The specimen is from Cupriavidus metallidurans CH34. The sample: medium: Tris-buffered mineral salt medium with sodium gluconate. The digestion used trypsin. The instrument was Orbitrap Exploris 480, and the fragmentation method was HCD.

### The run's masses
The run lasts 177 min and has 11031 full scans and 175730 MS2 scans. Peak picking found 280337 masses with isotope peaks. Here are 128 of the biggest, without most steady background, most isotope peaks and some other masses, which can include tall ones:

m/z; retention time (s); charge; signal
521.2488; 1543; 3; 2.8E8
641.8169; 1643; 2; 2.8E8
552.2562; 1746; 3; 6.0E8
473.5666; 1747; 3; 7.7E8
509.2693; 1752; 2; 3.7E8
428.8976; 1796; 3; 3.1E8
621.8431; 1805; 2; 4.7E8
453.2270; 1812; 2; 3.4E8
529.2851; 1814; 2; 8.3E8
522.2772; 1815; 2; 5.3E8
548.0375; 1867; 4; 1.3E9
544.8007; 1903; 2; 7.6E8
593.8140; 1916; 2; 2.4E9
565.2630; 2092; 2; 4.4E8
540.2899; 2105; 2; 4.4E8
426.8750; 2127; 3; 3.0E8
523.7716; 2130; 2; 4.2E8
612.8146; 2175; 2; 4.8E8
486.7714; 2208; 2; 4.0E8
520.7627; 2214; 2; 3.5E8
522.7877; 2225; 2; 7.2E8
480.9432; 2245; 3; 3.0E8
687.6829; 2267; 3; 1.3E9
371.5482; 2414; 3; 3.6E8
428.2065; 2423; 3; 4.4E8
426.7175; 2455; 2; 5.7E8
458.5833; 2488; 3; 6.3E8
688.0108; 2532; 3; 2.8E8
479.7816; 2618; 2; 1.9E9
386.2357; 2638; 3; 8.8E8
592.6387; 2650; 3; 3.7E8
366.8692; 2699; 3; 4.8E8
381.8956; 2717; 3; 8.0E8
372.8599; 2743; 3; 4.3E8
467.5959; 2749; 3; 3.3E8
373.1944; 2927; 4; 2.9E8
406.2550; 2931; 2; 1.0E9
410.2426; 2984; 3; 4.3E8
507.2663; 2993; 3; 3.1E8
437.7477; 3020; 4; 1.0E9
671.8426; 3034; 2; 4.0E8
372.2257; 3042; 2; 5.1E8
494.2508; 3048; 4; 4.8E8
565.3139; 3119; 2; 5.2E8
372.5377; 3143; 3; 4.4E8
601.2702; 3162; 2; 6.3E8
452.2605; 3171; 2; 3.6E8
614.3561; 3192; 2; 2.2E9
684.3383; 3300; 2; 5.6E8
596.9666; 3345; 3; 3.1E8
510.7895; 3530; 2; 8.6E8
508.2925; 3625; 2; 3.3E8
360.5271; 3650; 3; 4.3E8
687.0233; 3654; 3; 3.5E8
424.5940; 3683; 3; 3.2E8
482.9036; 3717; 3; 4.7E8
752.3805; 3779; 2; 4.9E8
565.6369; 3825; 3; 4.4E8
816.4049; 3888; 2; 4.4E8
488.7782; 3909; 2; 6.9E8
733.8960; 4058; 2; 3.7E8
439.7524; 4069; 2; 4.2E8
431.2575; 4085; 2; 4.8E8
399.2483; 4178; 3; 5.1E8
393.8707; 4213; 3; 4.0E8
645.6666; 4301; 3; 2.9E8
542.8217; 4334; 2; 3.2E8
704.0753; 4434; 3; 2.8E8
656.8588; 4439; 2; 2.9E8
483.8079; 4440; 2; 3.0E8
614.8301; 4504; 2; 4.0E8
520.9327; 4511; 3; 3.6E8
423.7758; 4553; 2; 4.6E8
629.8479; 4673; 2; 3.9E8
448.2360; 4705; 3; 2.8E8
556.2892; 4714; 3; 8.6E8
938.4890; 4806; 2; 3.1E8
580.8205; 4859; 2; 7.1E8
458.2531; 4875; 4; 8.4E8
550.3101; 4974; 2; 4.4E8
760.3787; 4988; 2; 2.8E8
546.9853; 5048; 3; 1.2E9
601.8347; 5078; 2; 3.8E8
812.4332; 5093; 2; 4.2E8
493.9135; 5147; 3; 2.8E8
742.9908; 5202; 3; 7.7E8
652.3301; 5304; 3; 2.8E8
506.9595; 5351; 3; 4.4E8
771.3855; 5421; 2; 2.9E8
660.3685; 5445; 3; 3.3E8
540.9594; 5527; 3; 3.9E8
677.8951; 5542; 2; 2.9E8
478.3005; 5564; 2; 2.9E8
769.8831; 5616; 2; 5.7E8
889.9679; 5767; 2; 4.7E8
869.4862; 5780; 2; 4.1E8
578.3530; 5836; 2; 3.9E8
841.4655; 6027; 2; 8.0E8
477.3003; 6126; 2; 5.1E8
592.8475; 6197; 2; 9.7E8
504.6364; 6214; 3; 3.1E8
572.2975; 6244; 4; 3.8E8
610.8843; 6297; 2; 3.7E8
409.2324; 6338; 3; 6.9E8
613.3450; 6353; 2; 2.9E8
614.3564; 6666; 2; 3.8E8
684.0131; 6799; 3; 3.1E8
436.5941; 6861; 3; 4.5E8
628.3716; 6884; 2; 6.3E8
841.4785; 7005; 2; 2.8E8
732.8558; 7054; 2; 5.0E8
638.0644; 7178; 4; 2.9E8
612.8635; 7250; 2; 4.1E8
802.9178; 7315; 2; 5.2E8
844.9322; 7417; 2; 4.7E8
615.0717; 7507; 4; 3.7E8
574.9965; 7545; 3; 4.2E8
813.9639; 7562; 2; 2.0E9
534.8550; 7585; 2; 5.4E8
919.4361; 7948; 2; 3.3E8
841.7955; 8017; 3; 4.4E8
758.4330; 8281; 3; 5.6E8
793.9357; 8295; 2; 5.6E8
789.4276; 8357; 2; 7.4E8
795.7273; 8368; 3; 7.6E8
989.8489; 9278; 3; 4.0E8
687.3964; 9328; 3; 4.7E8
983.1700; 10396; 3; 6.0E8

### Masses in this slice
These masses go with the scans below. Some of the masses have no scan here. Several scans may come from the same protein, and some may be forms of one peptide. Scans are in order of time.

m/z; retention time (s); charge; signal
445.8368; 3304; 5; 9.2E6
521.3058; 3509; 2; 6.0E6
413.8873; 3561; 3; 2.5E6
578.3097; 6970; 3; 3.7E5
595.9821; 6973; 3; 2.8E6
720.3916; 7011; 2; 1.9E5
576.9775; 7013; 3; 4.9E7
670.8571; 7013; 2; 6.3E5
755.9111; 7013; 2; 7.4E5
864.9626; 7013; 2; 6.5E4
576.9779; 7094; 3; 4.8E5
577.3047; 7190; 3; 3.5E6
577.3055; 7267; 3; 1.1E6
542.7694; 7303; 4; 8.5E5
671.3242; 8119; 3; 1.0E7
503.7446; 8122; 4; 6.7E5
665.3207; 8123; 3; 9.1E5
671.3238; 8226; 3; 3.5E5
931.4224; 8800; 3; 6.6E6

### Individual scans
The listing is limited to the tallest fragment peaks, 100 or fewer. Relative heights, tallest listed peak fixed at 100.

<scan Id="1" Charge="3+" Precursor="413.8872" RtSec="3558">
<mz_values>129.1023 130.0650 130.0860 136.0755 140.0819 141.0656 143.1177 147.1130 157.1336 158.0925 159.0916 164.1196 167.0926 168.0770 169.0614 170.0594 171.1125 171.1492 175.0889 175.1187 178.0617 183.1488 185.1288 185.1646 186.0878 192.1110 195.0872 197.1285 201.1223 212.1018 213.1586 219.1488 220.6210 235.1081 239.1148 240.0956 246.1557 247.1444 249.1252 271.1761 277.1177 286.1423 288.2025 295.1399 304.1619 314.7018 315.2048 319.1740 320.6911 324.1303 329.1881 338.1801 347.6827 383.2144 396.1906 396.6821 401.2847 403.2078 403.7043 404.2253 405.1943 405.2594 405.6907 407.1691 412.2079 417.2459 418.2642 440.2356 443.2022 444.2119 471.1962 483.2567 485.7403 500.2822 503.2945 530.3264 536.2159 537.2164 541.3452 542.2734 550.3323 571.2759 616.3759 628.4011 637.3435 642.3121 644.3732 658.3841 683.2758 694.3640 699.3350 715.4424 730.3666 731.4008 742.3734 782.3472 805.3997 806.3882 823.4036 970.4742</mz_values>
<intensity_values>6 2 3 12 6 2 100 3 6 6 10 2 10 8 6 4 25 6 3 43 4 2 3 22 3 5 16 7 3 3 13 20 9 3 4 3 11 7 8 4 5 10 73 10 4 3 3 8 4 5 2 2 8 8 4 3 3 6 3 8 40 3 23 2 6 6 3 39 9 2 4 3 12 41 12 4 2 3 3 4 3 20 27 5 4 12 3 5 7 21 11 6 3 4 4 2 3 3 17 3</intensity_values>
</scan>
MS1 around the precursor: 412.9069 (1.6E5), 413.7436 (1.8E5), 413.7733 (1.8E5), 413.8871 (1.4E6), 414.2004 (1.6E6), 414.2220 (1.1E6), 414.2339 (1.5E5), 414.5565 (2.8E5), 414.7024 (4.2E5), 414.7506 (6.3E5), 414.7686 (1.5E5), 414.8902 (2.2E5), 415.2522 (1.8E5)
Top hit: GIVFEGHPDLR [0.99]
Source protein: NADH-quinone oxidoreductase subunit C (nuoC, Q1LPW1)
Peak labels:
- 175.1187: y(1)+
- 288.2025: y(2)+
- 500.2822: y(4)+
- 637.3435: y(5)+
- 319.1740: y(5)++
- 694.3640: y(6)+
- 347.6827: y(6)++
- 823.4036: y(7)+
- 412.2079: y(7)++
- 970.4742: y(8)+
- 485.7403: y(8)++
- 171.1125: b(2)+
- 417.2459: b(4)+
- 158.0925: y(1)-NH3+
- 271.1761: y(2)-NH3+
- 483.2567: y(4)-NH3+
- 805.3997: y(7)-H2O+
- 143.1177: a(2)+
- 167.0926: internal-GH-CO
- 185.1646: internal-IV-CO
- 195.0872: internal-GH
- 213.1586: internal-IV
- 219.1488: internal-VF-CO
- 247.1444: internal-VF
- 249.1252: internal-FE-CO
- 277.1177: internal-FE
- 324.1303: internal-EGH
- 407.1691: internal-GHPD
- 471.1962: internal-FEGH

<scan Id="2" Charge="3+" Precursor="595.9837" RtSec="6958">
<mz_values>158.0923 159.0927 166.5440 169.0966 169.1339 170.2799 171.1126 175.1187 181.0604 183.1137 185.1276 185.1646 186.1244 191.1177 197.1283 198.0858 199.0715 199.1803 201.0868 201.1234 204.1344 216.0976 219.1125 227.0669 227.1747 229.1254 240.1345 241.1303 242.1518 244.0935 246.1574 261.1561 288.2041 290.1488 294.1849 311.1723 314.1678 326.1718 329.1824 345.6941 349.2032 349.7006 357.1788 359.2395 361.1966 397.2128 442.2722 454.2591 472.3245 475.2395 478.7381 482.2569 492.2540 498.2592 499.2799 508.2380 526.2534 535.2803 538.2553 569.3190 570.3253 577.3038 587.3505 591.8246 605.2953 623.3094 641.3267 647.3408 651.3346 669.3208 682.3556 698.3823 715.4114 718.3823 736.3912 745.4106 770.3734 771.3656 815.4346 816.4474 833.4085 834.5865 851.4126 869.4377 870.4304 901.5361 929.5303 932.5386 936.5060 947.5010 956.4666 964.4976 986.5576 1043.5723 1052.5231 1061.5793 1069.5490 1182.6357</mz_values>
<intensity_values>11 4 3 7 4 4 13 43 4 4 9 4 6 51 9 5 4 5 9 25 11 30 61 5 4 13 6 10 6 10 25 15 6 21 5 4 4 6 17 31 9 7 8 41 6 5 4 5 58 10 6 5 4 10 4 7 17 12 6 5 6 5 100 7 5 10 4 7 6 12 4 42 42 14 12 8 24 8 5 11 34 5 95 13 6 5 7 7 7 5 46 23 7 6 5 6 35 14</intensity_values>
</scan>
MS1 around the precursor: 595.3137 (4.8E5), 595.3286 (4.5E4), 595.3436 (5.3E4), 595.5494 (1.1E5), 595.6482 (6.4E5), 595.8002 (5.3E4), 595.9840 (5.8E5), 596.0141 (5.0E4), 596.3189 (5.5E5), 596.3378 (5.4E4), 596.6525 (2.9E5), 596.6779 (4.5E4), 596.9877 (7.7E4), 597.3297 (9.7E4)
Top hit: FAAVSQLLSVTH(cam)NWR [0.90]
Source protein: NADH-quinone oxidoreductase subunit C (nuoC, Q1LPW1)
Peak labels:
- 175.1187: y(1)+
- 361.1966: y(2)+
- 475.2395: y(3)+
- 669.3208: y(4)+
- 770.3734: y(5)+
- 869.4377: y(6)+
- 956.4666: y(7)+
- 478.7381: y(7)++
- 1069.5490: y(8)+
- 535.2803: y(8)++
- 1182.6357: y(9)+
- 591.8246: y(9)++
- 219.1125: b(2)+
- 290.1488: b(3)+
- 158.0923: y(1)-NH3+
- 1052.5231: y(8)-NH3+
- 191.1177: a(2)+
- 242.1518: internal-AAV
- 311.1723: internal-SQL-H2O
- 329.1824: internal-SQL
- 159.0927: Imm-W

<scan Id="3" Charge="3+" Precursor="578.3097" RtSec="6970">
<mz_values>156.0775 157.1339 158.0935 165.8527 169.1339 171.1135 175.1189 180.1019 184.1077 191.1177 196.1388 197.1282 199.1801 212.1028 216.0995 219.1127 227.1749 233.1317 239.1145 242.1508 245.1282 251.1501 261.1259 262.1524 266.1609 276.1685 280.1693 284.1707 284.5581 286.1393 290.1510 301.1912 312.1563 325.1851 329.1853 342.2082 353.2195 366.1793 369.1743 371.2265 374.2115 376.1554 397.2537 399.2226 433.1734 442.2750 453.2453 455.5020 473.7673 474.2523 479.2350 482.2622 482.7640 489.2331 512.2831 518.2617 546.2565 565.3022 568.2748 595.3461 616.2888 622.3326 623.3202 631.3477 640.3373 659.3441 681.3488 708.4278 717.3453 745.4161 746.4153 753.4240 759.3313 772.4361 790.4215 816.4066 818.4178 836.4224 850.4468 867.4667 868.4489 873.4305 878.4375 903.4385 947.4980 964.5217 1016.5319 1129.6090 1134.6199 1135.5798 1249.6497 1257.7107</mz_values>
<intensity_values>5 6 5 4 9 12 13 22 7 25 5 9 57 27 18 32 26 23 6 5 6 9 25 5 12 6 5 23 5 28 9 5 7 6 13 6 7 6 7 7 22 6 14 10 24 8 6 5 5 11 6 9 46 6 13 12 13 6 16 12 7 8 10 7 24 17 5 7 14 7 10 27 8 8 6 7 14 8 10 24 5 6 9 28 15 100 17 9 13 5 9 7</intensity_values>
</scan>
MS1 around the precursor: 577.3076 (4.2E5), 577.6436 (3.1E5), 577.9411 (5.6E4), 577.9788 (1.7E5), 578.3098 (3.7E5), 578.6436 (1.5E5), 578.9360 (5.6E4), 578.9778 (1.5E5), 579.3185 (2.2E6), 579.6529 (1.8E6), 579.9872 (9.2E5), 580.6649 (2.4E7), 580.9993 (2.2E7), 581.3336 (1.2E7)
Relative to scan 2, the neutral mass is about 53.02 Da lighter. The peaks in common include scan 2's b(2)+, b(3)+ and y(1)+. Shifted by that mass: scan 2's y(4)+ to 616.2888, y(5)+ to 717.3453, y(6)+ to 816.4066, y(7)+ to 903.4385, y(8)+ to 1016.5319.
Top hit: FAAVSQLLSVTHNW(kyn)R [0.90]
Source protein: NADH-quinone oxidoreductase subunit C (nuoC, Q1LPW1)
Peak labels:
- 175.1189: y(1)+
- 479.2350: y(3)+
- 616.2888: y(4)+
- 717.3453: y(5)+
- 816.4066: y(6)+
- 903.4385: y(7)+
- 1016.5319: y(8)+
- 1129.6090: y(9)+
- 565.3022: y(9)++
- 219.1127: b(2)+
- 290.1510: b(3)+
- 158.0935: y(1)-NH3+
- 191.1177: a(2)+
- 262.1524: a(3)+

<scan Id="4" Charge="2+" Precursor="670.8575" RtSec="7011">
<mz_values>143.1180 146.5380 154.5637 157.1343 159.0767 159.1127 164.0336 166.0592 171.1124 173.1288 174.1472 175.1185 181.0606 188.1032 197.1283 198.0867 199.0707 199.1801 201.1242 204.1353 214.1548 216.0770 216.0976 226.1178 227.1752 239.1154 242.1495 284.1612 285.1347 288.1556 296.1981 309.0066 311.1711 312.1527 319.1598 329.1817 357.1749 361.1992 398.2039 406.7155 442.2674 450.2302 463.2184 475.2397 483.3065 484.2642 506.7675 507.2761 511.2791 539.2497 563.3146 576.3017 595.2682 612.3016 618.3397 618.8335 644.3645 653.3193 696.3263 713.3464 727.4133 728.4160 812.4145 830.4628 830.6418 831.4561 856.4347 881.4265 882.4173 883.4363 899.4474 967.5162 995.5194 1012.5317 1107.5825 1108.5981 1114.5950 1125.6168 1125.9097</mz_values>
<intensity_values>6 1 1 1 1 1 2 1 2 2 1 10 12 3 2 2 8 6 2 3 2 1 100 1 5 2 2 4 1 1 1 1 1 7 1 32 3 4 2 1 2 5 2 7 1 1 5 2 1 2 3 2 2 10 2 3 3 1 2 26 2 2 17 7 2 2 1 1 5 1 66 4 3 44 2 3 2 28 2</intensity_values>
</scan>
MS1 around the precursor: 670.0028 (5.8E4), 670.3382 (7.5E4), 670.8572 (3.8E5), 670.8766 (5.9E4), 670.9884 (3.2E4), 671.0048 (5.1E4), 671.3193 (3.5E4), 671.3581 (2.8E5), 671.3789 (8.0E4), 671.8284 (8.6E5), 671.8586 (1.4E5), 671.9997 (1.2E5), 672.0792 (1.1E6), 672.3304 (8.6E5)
Compared with scan 2, this peptide measures about 445.23 Da lighter. Shared peaks include that scan's y(1)+, y(2)+ and y(3)+.
Top hit: SQLLSVTHNWR [0.99]
Source protein: NADH-quinone oxidoreductase subunit C (nuoC, Q1LPW1)
Peak labels:
- 175.1185: y(1)+
- 361.1992: y(2)+
- 475.2397: y(3)+
- 612.3016: y(4)+
- 713.3464: y(5)+
- 357.1749: y(5)++
- 812.4145: y(6)+
- 406.7155: y(6)++
- 899.4474: y(7)+
- 450.2302: y(7)++
- 1012.5317: y(8)+
- 506.7675: y(8)++
- 1125.6168: y(9)+
- 563.3146: y(9)++
- 216.0976: b(2)+
- 329.1817: b(3)+
- 442.2674: b(4)+
- 595.2682: y(4)-NH3+
- 696.3263: y(5)-NH3+
- 398.2039: y(6)-NH3++
- 881.4265: y(7)-H2O+
- 882.4173: y(7)-NH3+
- 995.5194: y(8)-NH3+
- 1108.5981: y(9)-NH3+
- 618.3397: y(10)-H2O++
- 618.8335: y(10)-NH3++
- 198.0867: b(2)-H2O+
- 199.0707: b(2)-NH3+
- 311.1711: b(3)-H2O+
- 312.1527: b(3)-NH3+
- 511.2791: b(5)-H2O+
- 188.1032: a(2)+
- 173.1288: internal-LS-CO
- 199.1801: internal-LL-CO
- 201.1242: internal-LS
- 214.1548: internal-QL-CO
- 227.1752: internal-LL
- 239.1154: internal-TH
- 242.1495: internal-QL
- 288.1556: internal-SVT

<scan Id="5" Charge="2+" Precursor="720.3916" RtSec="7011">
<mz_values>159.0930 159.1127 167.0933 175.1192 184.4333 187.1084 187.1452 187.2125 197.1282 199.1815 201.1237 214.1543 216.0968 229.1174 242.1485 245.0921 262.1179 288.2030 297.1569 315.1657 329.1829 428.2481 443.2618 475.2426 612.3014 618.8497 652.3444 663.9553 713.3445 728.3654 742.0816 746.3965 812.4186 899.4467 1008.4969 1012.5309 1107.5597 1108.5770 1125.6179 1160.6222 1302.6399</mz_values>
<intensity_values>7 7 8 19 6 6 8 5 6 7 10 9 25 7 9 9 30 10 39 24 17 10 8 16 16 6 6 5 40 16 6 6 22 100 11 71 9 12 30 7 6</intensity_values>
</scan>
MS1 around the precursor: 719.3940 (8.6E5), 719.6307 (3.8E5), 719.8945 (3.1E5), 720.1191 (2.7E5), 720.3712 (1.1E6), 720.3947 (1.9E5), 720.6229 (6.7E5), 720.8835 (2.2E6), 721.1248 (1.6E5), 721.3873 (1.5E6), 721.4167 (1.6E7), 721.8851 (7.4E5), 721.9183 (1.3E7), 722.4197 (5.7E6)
Relative to scan 4, this peptide measures about 99.07 Da heavier. The peaks in common include that scan's y(1)+, y(3)+, y(4)+, y(5)+, y(6)+, y(7)+, y(8)+ and y(9)+. Shifted by that mass: that scan's b(2)+ to 315.1657 (b(3)+ here), b(3)+ to 428.2481 (b(4)+ here).
Top hit: VSQLLSVTHNWR [0.99]
Source protein: NADH-quinone oxidoreductase subunit C (nuoC, Q1LPW1)
Peak labels:
- 175.1192: y(1)+
- 475.2426: y(3)+
- 612.3014: y(4)+
- 713.3445: y(5)+
- 812.4186: y(6)+
- 899.4467: y(7)+
- 1012.5309: y(8)+
- 1125.6179: y(9)+
- 187.1084: b(2)+
- 315.1657: b(3)+
- 428.2481: b(4)+
- 1108.5770: y(9)-NH3+
- 297.1569: b(3)-H2O+
- 159.1127: a(2)+
- 201.1237: internal-LS
- 214.1543: internal-QL-CO
- 216.0968: internal-SQ
- 242.1485: internal-QL
- 329.1829: internal-SQL
- 159.0930: Imm-W

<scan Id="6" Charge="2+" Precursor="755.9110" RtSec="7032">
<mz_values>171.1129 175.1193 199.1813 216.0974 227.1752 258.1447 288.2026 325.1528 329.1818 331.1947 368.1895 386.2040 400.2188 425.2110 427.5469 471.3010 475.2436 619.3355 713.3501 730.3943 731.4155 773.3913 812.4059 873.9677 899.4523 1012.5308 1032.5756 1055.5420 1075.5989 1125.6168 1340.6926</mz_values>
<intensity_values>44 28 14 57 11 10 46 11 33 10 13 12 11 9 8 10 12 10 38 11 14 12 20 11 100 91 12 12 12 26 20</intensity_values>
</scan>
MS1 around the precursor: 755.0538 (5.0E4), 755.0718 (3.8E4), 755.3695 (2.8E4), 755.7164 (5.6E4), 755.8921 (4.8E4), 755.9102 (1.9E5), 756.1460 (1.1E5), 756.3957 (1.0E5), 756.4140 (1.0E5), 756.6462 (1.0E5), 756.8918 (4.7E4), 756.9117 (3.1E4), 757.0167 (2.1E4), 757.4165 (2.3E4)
Relative to scan 5, the neutral mass is about 71.04 Da heavier. Shared peaks include that scan's y(1)+, y(3)+, y(5)+, y(7)+, y(8)+ and y(9)+. Shifted by that mass: that scan's b(2)+ to 258.1447 (b(3)+ here), b(3)+ to 386.2040 (b(4)+ here).
Top hit: AVSQLLSVTHNWR [0.99]
Source protein: NADH-quinone oxidoreductase subunit C (nuoC, Q1LPW1)
Peak labels:
- 175.1193: y(1)+
- 475.2436: y(3)+
- 713.3501: y(5)+
- 899.4523: y(7)+
- 1012.5308: y(8)+
- 1125.6168: y(9)+
- 1340.6926: y(11)+
- 171.1129: b(2)+
- 258.1447: b(3)+
- 386.2040: b(4)+
- 368.1895: b(4)-H2O+
- 199.1813: internal-LL-CO
- 216.0974: internal-SQ
- 227.1752: internal-LL
- 329.1818: internal-SQL
- 425.2110: internal-SVTH

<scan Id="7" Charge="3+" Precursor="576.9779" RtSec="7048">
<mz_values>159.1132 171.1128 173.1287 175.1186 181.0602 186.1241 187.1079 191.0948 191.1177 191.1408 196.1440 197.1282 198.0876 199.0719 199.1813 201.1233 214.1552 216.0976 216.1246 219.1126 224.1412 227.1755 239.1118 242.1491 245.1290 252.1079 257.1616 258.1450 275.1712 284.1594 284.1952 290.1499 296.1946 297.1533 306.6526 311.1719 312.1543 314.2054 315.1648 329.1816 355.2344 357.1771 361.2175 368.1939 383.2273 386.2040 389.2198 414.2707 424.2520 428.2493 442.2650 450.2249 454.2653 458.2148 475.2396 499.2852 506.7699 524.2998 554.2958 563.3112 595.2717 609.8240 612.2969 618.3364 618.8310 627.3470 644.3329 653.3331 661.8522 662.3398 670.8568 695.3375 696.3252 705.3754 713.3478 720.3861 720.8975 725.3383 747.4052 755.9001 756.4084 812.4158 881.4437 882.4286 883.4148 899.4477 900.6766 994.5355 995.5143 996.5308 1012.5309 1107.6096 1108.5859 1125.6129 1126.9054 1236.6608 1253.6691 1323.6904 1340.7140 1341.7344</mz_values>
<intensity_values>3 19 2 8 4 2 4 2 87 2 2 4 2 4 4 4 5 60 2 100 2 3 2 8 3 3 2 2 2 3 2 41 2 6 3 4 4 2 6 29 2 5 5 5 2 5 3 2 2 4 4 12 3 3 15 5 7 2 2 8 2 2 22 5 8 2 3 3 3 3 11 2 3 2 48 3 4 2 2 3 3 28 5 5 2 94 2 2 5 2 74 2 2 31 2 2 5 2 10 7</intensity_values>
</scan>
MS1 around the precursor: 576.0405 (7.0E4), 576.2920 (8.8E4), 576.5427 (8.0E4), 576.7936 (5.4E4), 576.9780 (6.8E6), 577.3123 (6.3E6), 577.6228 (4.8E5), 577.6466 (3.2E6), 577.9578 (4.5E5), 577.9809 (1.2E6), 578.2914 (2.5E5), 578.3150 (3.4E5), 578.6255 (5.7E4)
Against scan 2, the neutral mass is about 57.02 Da lighter. The peaks in common include that scan's b(2)+, b(3)+, y(1)+ and y(3)+. Moved by the same mass, divided by the ion's charge: that scan's y(4)+ to 612.2969, y(5)+ to 713.3478, y(6)+ to 812.4158, y(7)+ to 899.4477, y(7)++ to 450.2249.
Top hit: FAAVSQLLSVTHNWR [0.99]
Source protein: NADH-quinone oxidoreductase subunit C (nuoC, Q1LPW1)
Peak labels:
- 175.1186: y(1)+
- 475.2396: y(3)+
- 612.2969: y(4)+
- 306.6526: y(4)++
- 713.3478: y(5)+
- 357.1771: y(5)++
- 812.4158: y(6)+
- 899.4477: y(7)+
- 450.2249: y(7)++
- 1012.5309: y(8)+
- 506.7699: y(8)++
- 1125.6129: y(9)+
- 563.3112: y(9)++
- 1253.6691: y(10)+
- 627.3470: y(10)++
- 1340.7140: y(11)+
- 670.8568: y(11)++
- 720.3861: y(12)++
- 755.9001: y(13)++
- 219.1126: b(2)+
- 290.1499: b(3)+
- 389.2198: b(4)+
- 458.2148: y(3)-NH3+
- 595.2717: y(4)-NH3+
- 695.3375: y(5)-H2O+
- 696.3252: y(5)-NH3+
- 881.4437: y(7)-H2O+
- 882.4286: y(7)-NH3+
- 995.5143: y(8)-NH3+
- 1107.6096: y(9)-H2O+
- 1108.5859: y(9)-NH3+
- 618.3364: y(10)-H2O++
- 1323.6904: y(11)-NH3+
- 661.8522: y(11)-H2O++
- 662.3398: y(11)-NH3++
- 1236.6608: b(12)-H2O+
- 191.1177: a(2)+
- 159.1132: internal-VS-CO
- 171.1128: internal-AV
- 173.1287: internal-LS-CO
- 187.1079: internal-VS
- 198.0876: internal-SQ-H2O
- 199.1813: internal-LL-CO
- 201.1233: internal-LS
- 214.1552: internal-QL-CO
- 216.0976: internal-SQ
- 227.1755: internal-LL
- 239.1118: internal-TH
- 242.1491: internal-QL
- 252.1079: internal-HN
- 258.1450: internal-AVS
- 296.1946: internal-LLS-H2O
- 297.1533: internal-VSQ-H2O
- 311.1719: internal-SQL-H2O
- 314.2054: internal-LLS
- 315.1648: internal-VSQ
- 329.1816: internal-SQL
- 355.2344: internal-QLL
- 386.2040: internal-AVSQ
- 428.2493: internal-VSQL
- 442.2650: internal-SQLL
- 756.4084: y(13)++ 13C

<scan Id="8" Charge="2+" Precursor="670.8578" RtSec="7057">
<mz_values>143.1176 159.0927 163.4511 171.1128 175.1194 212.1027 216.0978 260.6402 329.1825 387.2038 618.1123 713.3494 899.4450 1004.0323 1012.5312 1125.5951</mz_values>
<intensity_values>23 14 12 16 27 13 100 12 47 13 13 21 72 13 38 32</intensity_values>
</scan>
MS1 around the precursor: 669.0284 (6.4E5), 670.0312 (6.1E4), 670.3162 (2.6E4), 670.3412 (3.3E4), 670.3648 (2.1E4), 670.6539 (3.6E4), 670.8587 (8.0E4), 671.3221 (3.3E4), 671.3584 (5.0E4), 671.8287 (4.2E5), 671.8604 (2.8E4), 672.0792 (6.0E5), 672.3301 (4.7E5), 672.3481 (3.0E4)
Same precursor as scan 4. The peaks in common include that scan's b(2)+, b(3)+, y(1)+, y(5)+, y(7)+ and y(8)+.
Top hit: SQLLSVTHNWR [0.99]
Source protein: NADH-quinone oxidoreductase subunit C (nuoC, Q1LPW1)
Peak labels:
- 175.1194: y(1)+
- 713.3494: y(5)+
- 899.4450: y(7)+
- 1012.5312: y(8)+
- 216.0978: b(2)+
- 329.1825: b(3)+
- 159.0927: Imm-W

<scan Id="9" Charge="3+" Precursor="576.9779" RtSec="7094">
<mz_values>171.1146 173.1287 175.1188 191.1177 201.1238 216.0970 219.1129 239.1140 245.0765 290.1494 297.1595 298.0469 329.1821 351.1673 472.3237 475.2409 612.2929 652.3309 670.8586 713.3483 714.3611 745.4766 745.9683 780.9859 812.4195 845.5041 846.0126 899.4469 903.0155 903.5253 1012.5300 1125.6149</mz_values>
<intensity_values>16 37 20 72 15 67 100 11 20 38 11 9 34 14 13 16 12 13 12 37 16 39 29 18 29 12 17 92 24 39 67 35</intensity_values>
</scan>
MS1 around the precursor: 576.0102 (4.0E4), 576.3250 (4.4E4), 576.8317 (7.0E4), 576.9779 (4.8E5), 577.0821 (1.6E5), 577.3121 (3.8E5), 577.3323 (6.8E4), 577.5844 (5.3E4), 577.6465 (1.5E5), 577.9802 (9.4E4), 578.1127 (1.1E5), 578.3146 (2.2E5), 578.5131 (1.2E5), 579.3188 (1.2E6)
The same precursor as scan 7. The peaks in common include scan 7's y(1)+, y(3)+, y(5)+, y(6)+, y(7)+, y(8)+, y(9)+ and y(11)++.
Top hit: FAAVSQLLSVTHNWR [0.99]
Source protein: NADH-quinone oxidoreductase subunit C (nuoC, Q1LPW1)
Peak labels:
- 175.1188: y(1)+
- 475.2409: y(3)+
- 713.3483: y(5)+
- 812.4195: y(6)+
- 899.4469: y(7)+
- 1012.5300: y(8)+
- 1125.6149: y(9)+
- 670.8586: y(11)++
- 219.1129: b(2)+
- 290.1494: b(3)+
- 191.1177: a(2)+
- 171.1146: internal-AV
- 173.1287: internal-LS-CO
- 201.1238: internal-LS
- 216.0970: internal-SQ
- 239.1140: internal-TH
- 329.1821: internal-SQL

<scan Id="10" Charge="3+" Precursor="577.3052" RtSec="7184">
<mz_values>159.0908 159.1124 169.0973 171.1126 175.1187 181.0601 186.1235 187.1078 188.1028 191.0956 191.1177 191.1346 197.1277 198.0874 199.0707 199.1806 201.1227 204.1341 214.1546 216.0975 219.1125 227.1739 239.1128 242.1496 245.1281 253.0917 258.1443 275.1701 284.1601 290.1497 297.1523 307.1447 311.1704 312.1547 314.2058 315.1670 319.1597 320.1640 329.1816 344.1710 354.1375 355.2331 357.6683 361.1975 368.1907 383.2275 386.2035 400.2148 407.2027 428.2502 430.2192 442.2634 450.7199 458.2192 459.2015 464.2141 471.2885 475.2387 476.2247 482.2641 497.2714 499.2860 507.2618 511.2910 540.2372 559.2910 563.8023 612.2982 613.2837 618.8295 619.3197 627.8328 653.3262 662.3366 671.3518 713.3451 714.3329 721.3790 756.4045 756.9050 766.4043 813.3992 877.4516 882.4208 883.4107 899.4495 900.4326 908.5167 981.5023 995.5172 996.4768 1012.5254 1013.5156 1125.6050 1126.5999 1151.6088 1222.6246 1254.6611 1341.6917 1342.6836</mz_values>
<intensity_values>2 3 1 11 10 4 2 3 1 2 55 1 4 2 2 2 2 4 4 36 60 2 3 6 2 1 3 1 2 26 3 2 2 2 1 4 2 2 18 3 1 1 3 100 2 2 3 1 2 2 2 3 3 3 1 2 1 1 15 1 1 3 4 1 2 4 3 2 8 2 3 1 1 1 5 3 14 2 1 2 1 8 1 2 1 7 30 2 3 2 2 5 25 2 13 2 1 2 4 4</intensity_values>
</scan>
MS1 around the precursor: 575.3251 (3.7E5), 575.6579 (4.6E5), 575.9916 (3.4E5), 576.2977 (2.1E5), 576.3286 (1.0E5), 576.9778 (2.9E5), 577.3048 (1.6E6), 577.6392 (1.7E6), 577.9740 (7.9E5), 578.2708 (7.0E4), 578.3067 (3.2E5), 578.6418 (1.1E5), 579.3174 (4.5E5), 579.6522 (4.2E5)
Relative to scan 7, this peptide measures about 0.98 Da heavier. Recurring here: that scan's b(2)+, b(3)+ and y(1)+. Moved by the same mass, divided by the ion's charge: that scan's y(3)+ to 476.2247, y(4)+ to 613.2837, y(4)++ to 307.1447, y(5)+ to 714.3329, y(5)++ to 357.6683.
Top hit: FAAVSQLLSVTHN(deam)WR [0.99]
Source protein: NADH-quinone oxidoreductase subunit C (nuoC, Q1LPW1)
Peak labels:
- 175.1187: y(1)+
- 361.1975: y(2)+
- 476.2247: y(3)+
- 613.2837: y(4)+
- 307.1447: y(4)++
- 714.3329: y(5)+
- 357.6683: y(5)++
- 813.3992: y(6)+
- 407.2027: y(6)++
- 900.4326: y(7)+
- 450.7199: y(7)++
- 1013.5156: y(8)+
- 507.2618: y(8)++
- 1126.5999: y(9)+
- 563.8023: y(9)++
- 627.8328: y(10)++
- 1341.6917: y(11)+
- 671.3518: y(11)++
- 756.4045: y(13)++
- 219.1125: b(2)+
- 290.1497: b(3)+
- 344.1710: y(2)-NH3+
- 459.2015: y(3)-NH3+
- 882.4208: y(7)-H2O+
- 883.4107: y(7)-NH3+
- 619.3197: y(10)-NH3++
- 662.3366: y(11)-H2O++
- 191.1177: a(2)+
- 159.1124: internal-VS-CO
- 169.0973: internal-VS-H2O
- 171.1126: internal-AV
- 187.1078: internal-VS
- 188.1028: internal-SQ-CO
- 198.0874: internal-SQ-H2O
- 199.1806: internal-LL-CO
- 201.1227: internal-LS
- 214.1546: internal-QL-CO
- 216.0975: internal-SQ
- 227.1739: internal-LL
- 239.1128: internal-TH
- 242.1496: internal-QL
- 253.0917: internal-HN(deam)
- 258.1443: internal-AVS
- 311.1704: internal-SQL-H2O
- 314.2058: internal-LLS
- 315.1670: internal-VSQ
- 329.1816: internal-SQL
- 354.1375: internal-THN(deam)
- 355.2331: internal-QLL
- 386.2035: internal-AVSQ
- 428.2502: internal-VSQL
- 442.2634: internal-SQLL
- 159.0908: Imm-W
- 756.9050: y(13)++ 13C
- 1342.6836: y(11)+ 13C

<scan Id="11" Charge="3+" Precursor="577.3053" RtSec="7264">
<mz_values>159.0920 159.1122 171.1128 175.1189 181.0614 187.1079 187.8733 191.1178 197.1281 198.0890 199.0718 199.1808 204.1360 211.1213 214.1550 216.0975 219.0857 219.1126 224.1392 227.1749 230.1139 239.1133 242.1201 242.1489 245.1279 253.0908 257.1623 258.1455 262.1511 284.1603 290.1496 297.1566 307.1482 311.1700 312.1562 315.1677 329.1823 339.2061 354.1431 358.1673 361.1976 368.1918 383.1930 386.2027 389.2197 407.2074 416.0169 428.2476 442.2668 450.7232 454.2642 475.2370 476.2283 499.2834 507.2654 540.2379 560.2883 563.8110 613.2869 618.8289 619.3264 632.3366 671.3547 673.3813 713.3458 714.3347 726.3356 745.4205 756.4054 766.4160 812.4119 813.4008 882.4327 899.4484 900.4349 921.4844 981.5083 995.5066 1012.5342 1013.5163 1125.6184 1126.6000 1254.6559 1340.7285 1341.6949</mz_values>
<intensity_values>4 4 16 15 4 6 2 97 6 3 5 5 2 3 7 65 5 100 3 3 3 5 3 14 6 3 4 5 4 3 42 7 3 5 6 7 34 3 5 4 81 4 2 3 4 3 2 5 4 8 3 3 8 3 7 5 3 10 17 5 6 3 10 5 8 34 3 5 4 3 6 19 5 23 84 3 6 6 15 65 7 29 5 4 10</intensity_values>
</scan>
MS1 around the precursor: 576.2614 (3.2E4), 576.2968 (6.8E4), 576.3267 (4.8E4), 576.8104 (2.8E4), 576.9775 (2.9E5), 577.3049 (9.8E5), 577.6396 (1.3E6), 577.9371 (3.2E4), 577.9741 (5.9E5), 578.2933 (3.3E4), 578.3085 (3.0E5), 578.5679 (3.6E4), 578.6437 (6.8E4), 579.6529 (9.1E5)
Same precursor as scan 10. Shared peaks include that scan's y(7)++, y(8)+, y(8)++, y(9)+, y(9)++, y(11)+, y(11)++ and y(13)++.
Top hit: FAAVSQLLSVTHN(deam)WR [0.99]
Source protein: NADH-quinone oxidoreductase subunit C (nuoC, Q1LPW1)
Peak labels:
- 175.1189: y(1)+
- 361.1976: y(2)+
- 476.2283: y(3)+
- 613.2869: y(4)+
- 307.1482: y(4)++
- 714.3347: y(5)+
- 813.4008: y(6)+
- 407.2074: y(6)++
- 900.4349: y(7)+
- 450.7232: y(7)++
- 1013.5163: y(8)+
- 507.2654: y(8)++
- 1126.6000: y(9)+
- 563.8110: y(9)++
- 1254.6559: y(10)+
- 1341.6949: y(11)+
- 671.3547: y(11)++
- 756.4054: y(13)++
- 219.1126: b(2)+
- 290.1496: b(3)+
- 389.2197: b(4)+
- 882.4327: y(7)-H2O+
- 995.5066: y(8)-H2O+
- 618.8289: b(12)-H2O++
- 619.3264: b(12)-NH3++
- 191.1178: a(2)+
- 262.1511: a(3)+
- 159.1122: internal-VS-CO
- 171.1128: internal-AV
- 187.1079: internal-VS
- 198.0890: internal-SQ-H2O
- 199.1808: internal-LL-CO
- 211.1213: internal-TH-CO
- 214.1550: internal-QL-CO
- 216.0975: internal-SQ
- 227.1749: internal-LL
- 239.1133: internal-TH
- 242.1489: internal-QL
- 258.1455: internal-AVS
- 297.1566: internal-VSQ-H2O
- 311.1700: internal-SQL-H2O
- 315.1677: internal-VSQ
- 329.1823: internal-SQL
- 354.1431: internal-THN(deam)
- 386.2027: internal-AVSQ
- 442.2668: internal-SQLL
- 159.0920: Imm-W

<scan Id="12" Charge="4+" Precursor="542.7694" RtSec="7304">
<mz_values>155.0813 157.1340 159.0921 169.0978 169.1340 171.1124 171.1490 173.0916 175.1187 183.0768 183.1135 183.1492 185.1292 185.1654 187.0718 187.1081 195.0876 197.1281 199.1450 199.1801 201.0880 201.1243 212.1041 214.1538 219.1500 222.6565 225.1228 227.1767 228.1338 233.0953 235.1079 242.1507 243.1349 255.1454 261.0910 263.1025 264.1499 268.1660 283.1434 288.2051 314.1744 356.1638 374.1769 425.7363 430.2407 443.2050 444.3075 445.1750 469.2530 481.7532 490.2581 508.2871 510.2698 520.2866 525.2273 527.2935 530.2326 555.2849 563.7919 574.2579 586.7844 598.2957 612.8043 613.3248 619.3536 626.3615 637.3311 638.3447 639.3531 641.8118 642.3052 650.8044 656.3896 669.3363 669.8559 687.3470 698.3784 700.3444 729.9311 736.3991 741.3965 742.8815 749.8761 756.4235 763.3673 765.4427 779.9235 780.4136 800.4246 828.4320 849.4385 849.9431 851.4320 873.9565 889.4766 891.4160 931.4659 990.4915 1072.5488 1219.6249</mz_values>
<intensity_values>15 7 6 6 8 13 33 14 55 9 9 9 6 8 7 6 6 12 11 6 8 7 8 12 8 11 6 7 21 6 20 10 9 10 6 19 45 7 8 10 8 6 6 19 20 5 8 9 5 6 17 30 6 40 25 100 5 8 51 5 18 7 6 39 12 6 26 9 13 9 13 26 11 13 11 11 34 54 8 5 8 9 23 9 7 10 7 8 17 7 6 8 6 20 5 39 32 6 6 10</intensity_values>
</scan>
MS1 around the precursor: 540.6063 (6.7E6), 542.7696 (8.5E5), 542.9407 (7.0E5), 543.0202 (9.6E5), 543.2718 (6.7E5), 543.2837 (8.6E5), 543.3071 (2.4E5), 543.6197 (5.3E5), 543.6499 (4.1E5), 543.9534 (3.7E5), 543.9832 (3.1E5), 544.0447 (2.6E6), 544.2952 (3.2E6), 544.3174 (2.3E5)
Top hit: EAFDFYGIVFEGHPDLRR [0.99]
Source protein: NADH-quinone oxidoreductase subunit C (nuoC, Q1LPW1)
Peak labels:
- 175.1187: y(1)+
- 444.3075: y(3)+
- 222.6565: y(3)++
- 656.3896: y(5)+
- 425.7363: y(7)++
- 490.2581: y(8)++
- 563.7919: y(9)++
- 613.3248: y(10)++
- 669.8559: y(11)++
- 698.3784: y(12)++
- 779.9235: y(13)++
- 201.0880: b(2)+
- 639.3531: y(5)-NH3+
- 481.7532: y(8)-NH3++
- 555.2849: y(9)-NH3++
- 183.0768: b(2)-H2O+
- 445.1750: b(4)-H2O+
- 173.0916: a(2)+
Further peaks fit a co-eluting peptide: EMLLEALSDVPGTPR, 3+, precursor 543.28. Ions: b(2)+ 261.0910, b(3)+ 374.1769, y(4)+ 430.2407, y(5)+ 527.2935, y(6)+ 626.3615, b(7)+ 800.4246

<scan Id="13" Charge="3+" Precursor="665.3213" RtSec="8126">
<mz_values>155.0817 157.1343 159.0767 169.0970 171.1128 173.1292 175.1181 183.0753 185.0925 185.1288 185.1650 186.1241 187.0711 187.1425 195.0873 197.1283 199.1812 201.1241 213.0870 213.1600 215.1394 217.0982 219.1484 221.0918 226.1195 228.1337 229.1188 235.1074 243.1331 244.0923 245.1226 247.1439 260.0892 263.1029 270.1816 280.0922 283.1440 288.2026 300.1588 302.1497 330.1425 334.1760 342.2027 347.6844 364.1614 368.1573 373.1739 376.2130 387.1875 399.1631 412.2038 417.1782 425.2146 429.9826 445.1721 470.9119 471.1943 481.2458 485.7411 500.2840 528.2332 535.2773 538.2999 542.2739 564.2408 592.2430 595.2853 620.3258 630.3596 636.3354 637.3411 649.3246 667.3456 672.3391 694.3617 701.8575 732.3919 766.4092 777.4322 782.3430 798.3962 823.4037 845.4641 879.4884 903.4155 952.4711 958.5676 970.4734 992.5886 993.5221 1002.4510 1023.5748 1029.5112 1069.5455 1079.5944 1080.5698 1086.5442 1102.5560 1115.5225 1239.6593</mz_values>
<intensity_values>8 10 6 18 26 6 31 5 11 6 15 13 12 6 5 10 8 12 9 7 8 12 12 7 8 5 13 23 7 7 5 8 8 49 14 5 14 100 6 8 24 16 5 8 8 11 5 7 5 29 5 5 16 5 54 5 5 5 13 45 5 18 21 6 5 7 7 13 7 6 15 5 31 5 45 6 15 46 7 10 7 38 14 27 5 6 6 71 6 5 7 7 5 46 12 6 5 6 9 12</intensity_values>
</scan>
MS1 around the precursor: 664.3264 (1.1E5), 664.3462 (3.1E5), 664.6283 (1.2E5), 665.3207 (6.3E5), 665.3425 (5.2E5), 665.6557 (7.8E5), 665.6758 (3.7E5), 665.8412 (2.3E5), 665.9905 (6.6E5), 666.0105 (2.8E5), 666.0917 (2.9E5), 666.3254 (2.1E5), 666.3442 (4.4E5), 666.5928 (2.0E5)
Compared with scan 1, this peptide measures about 754.30 Da heavier. The peaks in common include that scan's y(4)+, y(5)+, y(6)+, y(6)++, y(7)+, y(7)++, y(8)+ and y(8)++.
Top hit: (pyro)-EAFDFYGIVFEGHPDLR [0.75]
Source protein: NADH-quinone oxidoreductase subunit C (nuoC, Q1LPW1), if the peptide is right
Peak labels:
- 175.1181: y(1)+
- 288.2026: y(2)+
- 500.2840: y(4)+
- 637.3411: y(5)+
- 694.3617: y(6)+
- 347.6844: y(6)++
- 823.4037: y(7)+
- 412.2038: y(7)++
- 970.4734: y(8)+
- 485.7411: y(8)++
- 1069.5455: y(9)+
- 535.2773: y(9)++
- 1239.6593: y(11)+
- 620.3258: y(11)++
- 701.8575: y(12)++
- 183.0753: b(2)+
- 330.1425: b(3)+
- 445.1721: b(4)+
- 592.2430: b(5)+
- 952.4711: y(8)-H2O+
- 155.0817: a(2)+
- 302.1497: a(3)+
- 417.1782: a(4)+
- 564.2408: a(5)+
- 159.0767: internal-EG-CO
- 171.1128: internal-GI
- 185.0925: internal-PD-CO
- 185.1650: internal-IV-CO
- 187.0711: internal-EG
- 195.0873: internal-GH
- 201.1241: internal-DL-CO
- 213.0870: internal-PD
- 213.1600: internal-IV
- 219.1484: internal-VF-CO
- 221.0918: internal-YG
- 229.1188: internal-DL
- 235.1074: internal-FD-CO
- 247.1439: internal-VF
- 263.1029: internal-FD
- 270.1816: internal-GIV
- 334.1760: internal-YGI
- 368.1573: internal-FYG
- 471.1943: internal-FEGH
- 481.2458: internal-FYGI

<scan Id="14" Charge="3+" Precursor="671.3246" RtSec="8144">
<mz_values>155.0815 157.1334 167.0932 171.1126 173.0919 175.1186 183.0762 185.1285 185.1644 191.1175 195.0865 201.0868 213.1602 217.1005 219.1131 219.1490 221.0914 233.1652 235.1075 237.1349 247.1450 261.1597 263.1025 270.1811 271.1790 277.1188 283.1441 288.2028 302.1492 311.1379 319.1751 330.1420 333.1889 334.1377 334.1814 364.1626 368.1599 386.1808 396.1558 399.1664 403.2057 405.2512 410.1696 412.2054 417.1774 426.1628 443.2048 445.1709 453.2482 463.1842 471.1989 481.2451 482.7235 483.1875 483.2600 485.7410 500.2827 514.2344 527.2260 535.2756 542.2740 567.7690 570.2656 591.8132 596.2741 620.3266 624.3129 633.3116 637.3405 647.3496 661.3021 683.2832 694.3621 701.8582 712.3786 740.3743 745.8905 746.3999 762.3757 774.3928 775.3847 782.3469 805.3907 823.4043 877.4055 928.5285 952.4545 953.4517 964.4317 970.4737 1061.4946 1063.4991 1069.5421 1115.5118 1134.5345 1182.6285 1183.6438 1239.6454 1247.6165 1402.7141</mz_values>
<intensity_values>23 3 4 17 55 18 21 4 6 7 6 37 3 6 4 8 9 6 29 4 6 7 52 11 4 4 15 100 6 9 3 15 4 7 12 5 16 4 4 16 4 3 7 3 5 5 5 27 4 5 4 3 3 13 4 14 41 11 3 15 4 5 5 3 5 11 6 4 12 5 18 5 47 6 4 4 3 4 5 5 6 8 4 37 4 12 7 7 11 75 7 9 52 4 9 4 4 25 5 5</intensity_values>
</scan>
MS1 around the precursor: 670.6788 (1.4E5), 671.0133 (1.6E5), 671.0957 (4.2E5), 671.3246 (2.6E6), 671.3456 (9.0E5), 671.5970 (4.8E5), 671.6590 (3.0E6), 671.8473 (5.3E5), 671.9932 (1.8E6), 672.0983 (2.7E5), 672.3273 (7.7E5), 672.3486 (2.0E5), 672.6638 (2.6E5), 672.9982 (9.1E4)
Against scan 12, the neutral mass is about 156.10 Da lighter. The peaks in common include that scan's b(2)+ and y(1)+. Moved by the same mass, divided by the ion's charge: that scan's y(3)+ to 288.2028 (y(2)+ here), y(5)+ to 500.2827 (y(4)+ here), y(8)++ to 412.2054 (y(7)++ here), y(9)++ to 485.7410 (y(8)++ here), y(10)++ to 535.2756 (y(9)++ here).
Top hit: EAFDFYGIVFEGHPDLR [0.99]
Source protein: NADH-quinone oxidoreductase subunit C (nuoC, Q1LPW1)
Peak labels:
- 175.1186: y(1)+
- 288.2028: y(2)+
- 500.2827: y(4)+
- 637.3405: y(5)+
- 319.1751: y(5)++
- 694.3621: y(6)+
- 823.4043: y(7)+
- 412.2054: y(7)++
- 970.4737: y(8)+
- 485.7410: y(8)++
- 1069.5421: y(9)+
- 535.2756: y(9)++
- 1182.6285: y(10)+
- 591.8132: y(10)++
- 1239.6454: y(11)+
- 620.3266: y(11)++
- 1402.7141: y(12)+
- 701.8582: y(12)++
- 201.0868: b(2)+
- 463.1842: b(4)+
- 271.1790: y(2)-NH3+
- 483.2600: y(4)-NH3+
- 805.3907: y(7)-H2O+
- 952.4545: y(8)-H2O+
- 953.4517: y(8)-NH3+
- 183.0762: b(2)-H2O+
- 330.1420: b(3)-H2O+
- 445.1709: b(4)-H2O+
- 173.0919: a(2)+
- 167.0932: internal-GH-CO
- 171.1126: internal-GI
- 185.1644: internal-IV-CO
- 191.1175: internal-AF-CO
- 195.0865: internal-GH
- 213.1602: internal-IV
- 219.1131: internal-AF
- 219.1490: internal-VF-CO
- 221.0914: internal-YG
- 235.1075: internal-FD-CO
- 247.1450: internal-VF
- 263.1025: internal-FD
- 270.1811: internal-GIV
- 277.1188: internal-FE
- 283.1441: internal-FY-CO
- 311.1379: internal-FY
- 334.1377: internal-AFD
- 368.1599: internal-FYG
- 410.1696: internal-FDF
- 426.1628: internal-DFY
- 471.1989: internal-FEGH
- 481.2451: internal-FYGI
- 483.1875: internal-DFYG
Further peaks fit a co-eluting peptide: RNDQFIASELFLLAVSDDKGETGR, 4+, precursor 671.09. Ions: y(3)+ 333.1889, b(3)+ 386.1808, b(4)+ 514.2344, y(6)+ 647.3496, b(5)+ 661.3021, y(7)+ 762.3757, b(6)+ 774.3928, y(8)+ 877.4055, y(9)+ 964.4317, b(9)+ 1061.4946, y(10)+ 1063.4991, y(11)+ 1134.5345, y(12)+ 1247.6165

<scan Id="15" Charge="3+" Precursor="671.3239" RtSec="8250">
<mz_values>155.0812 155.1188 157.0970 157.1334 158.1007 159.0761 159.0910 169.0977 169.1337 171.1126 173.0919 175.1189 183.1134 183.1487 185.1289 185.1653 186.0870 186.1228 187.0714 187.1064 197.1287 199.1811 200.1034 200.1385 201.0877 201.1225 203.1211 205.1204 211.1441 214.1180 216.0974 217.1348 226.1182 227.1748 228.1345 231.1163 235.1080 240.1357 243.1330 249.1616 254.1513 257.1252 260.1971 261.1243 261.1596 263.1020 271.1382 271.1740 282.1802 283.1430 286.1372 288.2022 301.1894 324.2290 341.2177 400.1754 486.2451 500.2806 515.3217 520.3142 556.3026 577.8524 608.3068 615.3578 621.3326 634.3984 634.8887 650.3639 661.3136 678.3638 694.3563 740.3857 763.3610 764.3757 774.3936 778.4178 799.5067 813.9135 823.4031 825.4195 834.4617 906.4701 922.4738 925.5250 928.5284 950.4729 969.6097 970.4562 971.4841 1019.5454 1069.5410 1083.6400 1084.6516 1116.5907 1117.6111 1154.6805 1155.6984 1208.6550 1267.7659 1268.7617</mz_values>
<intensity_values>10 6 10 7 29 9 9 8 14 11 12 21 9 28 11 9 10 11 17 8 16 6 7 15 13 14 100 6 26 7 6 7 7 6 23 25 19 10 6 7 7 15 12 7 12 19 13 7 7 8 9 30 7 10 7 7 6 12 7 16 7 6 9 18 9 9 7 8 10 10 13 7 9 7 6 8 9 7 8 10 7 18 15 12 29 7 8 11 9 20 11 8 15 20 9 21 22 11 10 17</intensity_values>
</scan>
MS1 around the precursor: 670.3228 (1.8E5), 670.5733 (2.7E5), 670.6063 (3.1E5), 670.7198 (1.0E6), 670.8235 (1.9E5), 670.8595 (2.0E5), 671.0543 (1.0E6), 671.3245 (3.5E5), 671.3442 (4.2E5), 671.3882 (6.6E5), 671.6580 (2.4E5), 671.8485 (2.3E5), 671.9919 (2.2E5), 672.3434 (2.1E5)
Same precursor as scan 14, but 2 min later. The peaks in common include that scan's b(2)+, y(1)+, y(2)+, y(4)+, y(6)+, y(7)+ and y(9)+.
Top hit: EAFDFYGIVFEGHPDLR [0.90]
Source protein: NADH-quinone oxidoreductase subunit C (nuoC, Q1LPW1)
Peak labels:
- 175.1189: y(1)+
- 288.2022: y(2)+
- 500.2806: y(4)+
- 694.3563: y(6)+
- 823.4031: y(7)+
- 1069.5410: y(9)+
- 201.0877: b(2)+
- 271.1740: y(2)-NH3+
- 173.0919: a(2)+

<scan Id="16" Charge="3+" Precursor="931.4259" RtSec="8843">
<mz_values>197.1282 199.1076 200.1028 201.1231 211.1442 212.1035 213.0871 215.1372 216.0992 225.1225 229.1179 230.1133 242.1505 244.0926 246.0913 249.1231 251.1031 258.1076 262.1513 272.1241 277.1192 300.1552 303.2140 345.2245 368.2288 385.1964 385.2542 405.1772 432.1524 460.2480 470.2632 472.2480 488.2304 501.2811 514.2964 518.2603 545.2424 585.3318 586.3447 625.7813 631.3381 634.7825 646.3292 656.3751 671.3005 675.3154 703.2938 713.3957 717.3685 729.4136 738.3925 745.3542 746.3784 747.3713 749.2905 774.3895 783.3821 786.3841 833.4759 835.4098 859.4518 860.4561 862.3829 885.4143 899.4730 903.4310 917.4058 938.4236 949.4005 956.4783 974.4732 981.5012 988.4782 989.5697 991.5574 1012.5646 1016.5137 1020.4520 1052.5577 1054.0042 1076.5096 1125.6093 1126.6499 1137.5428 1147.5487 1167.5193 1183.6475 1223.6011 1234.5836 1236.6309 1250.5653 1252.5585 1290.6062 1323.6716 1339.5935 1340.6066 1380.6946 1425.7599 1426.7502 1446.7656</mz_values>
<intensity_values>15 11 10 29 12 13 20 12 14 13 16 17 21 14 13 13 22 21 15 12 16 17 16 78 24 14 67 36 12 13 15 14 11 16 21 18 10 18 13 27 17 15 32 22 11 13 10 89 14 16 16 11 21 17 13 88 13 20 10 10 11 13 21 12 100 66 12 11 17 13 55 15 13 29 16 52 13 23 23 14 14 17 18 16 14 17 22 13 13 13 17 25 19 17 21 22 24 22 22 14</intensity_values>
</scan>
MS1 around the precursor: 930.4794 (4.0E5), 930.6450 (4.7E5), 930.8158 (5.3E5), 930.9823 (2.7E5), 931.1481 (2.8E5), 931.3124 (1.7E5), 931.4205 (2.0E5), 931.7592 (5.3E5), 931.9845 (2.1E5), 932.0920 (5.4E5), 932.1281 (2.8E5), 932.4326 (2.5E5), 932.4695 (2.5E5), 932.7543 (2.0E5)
Top hit: FEQLLDLC(cam)GVDYSDYAEGAWDGLR [0.99]
Source protein: NADH-quinone oxidoreductase subunit C (nuoC, Q1LPW1)
Peak labels:
- 345.2245: y(3)+
- 460.2480: y(4)+
- 646.3292: y(5)+
- 717.3685: y(6)+
- 774.3895: y(7)+
- 903.4310: y(8)+
- 974.4732: y(9)+
- 1137.5428: y(10)+
- 1252.5585: y(11)+
- 1339.5935: y(12)+
- 277.1192: b(2)+
- 405.1772: b(3)+
- 518.2603: b(4)+
- 631.3381: b(5)+
- 746.3784: b(6)+
- 859.4518: b(7)+
- 1076.5096: b(9)+
- 1290.6062: b(11)+
- 885.4143: y(8)-H2O+
- 249.1231: a(2)+
- 258.1076: internal-AEG
- 272.1241: internal-GVD
- 432.1524: internal-C(cam)GVD
- 470.2632: internal-QLLD
- 1340.6066: y(12)+ 13C

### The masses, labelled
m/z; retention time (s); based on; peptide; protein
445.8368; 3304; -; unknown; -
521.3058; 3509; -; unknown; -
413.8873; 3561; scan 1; GIVFEGHPDLR; nuoC
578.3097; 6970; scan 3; FAAVSQLLSVTHNW(kyn)R; nuoC
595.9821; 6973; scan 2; FAAVSQLLSVTH(cam)NWR; nuoC
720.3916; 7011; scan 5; VSQLLSVTHNWR; nuoC
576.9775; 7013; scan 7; FAAVSQLLSVTHNWR; nuoC
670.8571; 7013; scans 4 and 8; SQLLSVTHNWR; nuoC
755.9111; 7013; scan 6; AVSQLLSVTHNWR; nuoC
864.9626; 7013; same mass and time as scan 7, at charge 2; FAAVSQLLSVTHNWR; nuoC
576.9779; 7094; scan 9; FAAVSQLLSVTHNWR; nuoC
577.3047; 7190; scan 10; FAAVSQLLSVTHN(deam)WR; nuoC
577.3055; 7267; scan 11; FAAVSQLLSVTHN(deam)WR; nuoC
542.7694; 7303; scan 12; EAFDFYGIVFEGHPDLRR; nuoC
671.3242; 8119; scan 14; EAFDFYGIVFEGHPDLR; nuoC
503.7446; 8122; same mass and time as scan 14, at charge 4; EAFDFYGIVFEGHPDLR; nuoC
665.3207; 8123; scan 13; (pyro)-EAFDFYGIVFEGHPDLR (uncertain); nuoC, if the peptide is right
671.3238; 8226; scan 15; EAFDFYGIVFEGHPDLR; nuoC
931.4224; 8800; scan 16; FEQLLDLC(cam)GVDYSDYAEGAWDGLR; nuoC

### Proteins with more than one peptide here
- Scans 1, 2, 3, 4, 5, 6, 7, 8, 9, 10, 11, 12, 14, 15 and 16: 8 peptides of NADH-quinone oxidoreductase subunit C (nuoC, Q1LPW1). These scans cover residues 53-91 and 122-139 of its 199 residues. Scan 13 may belong here too.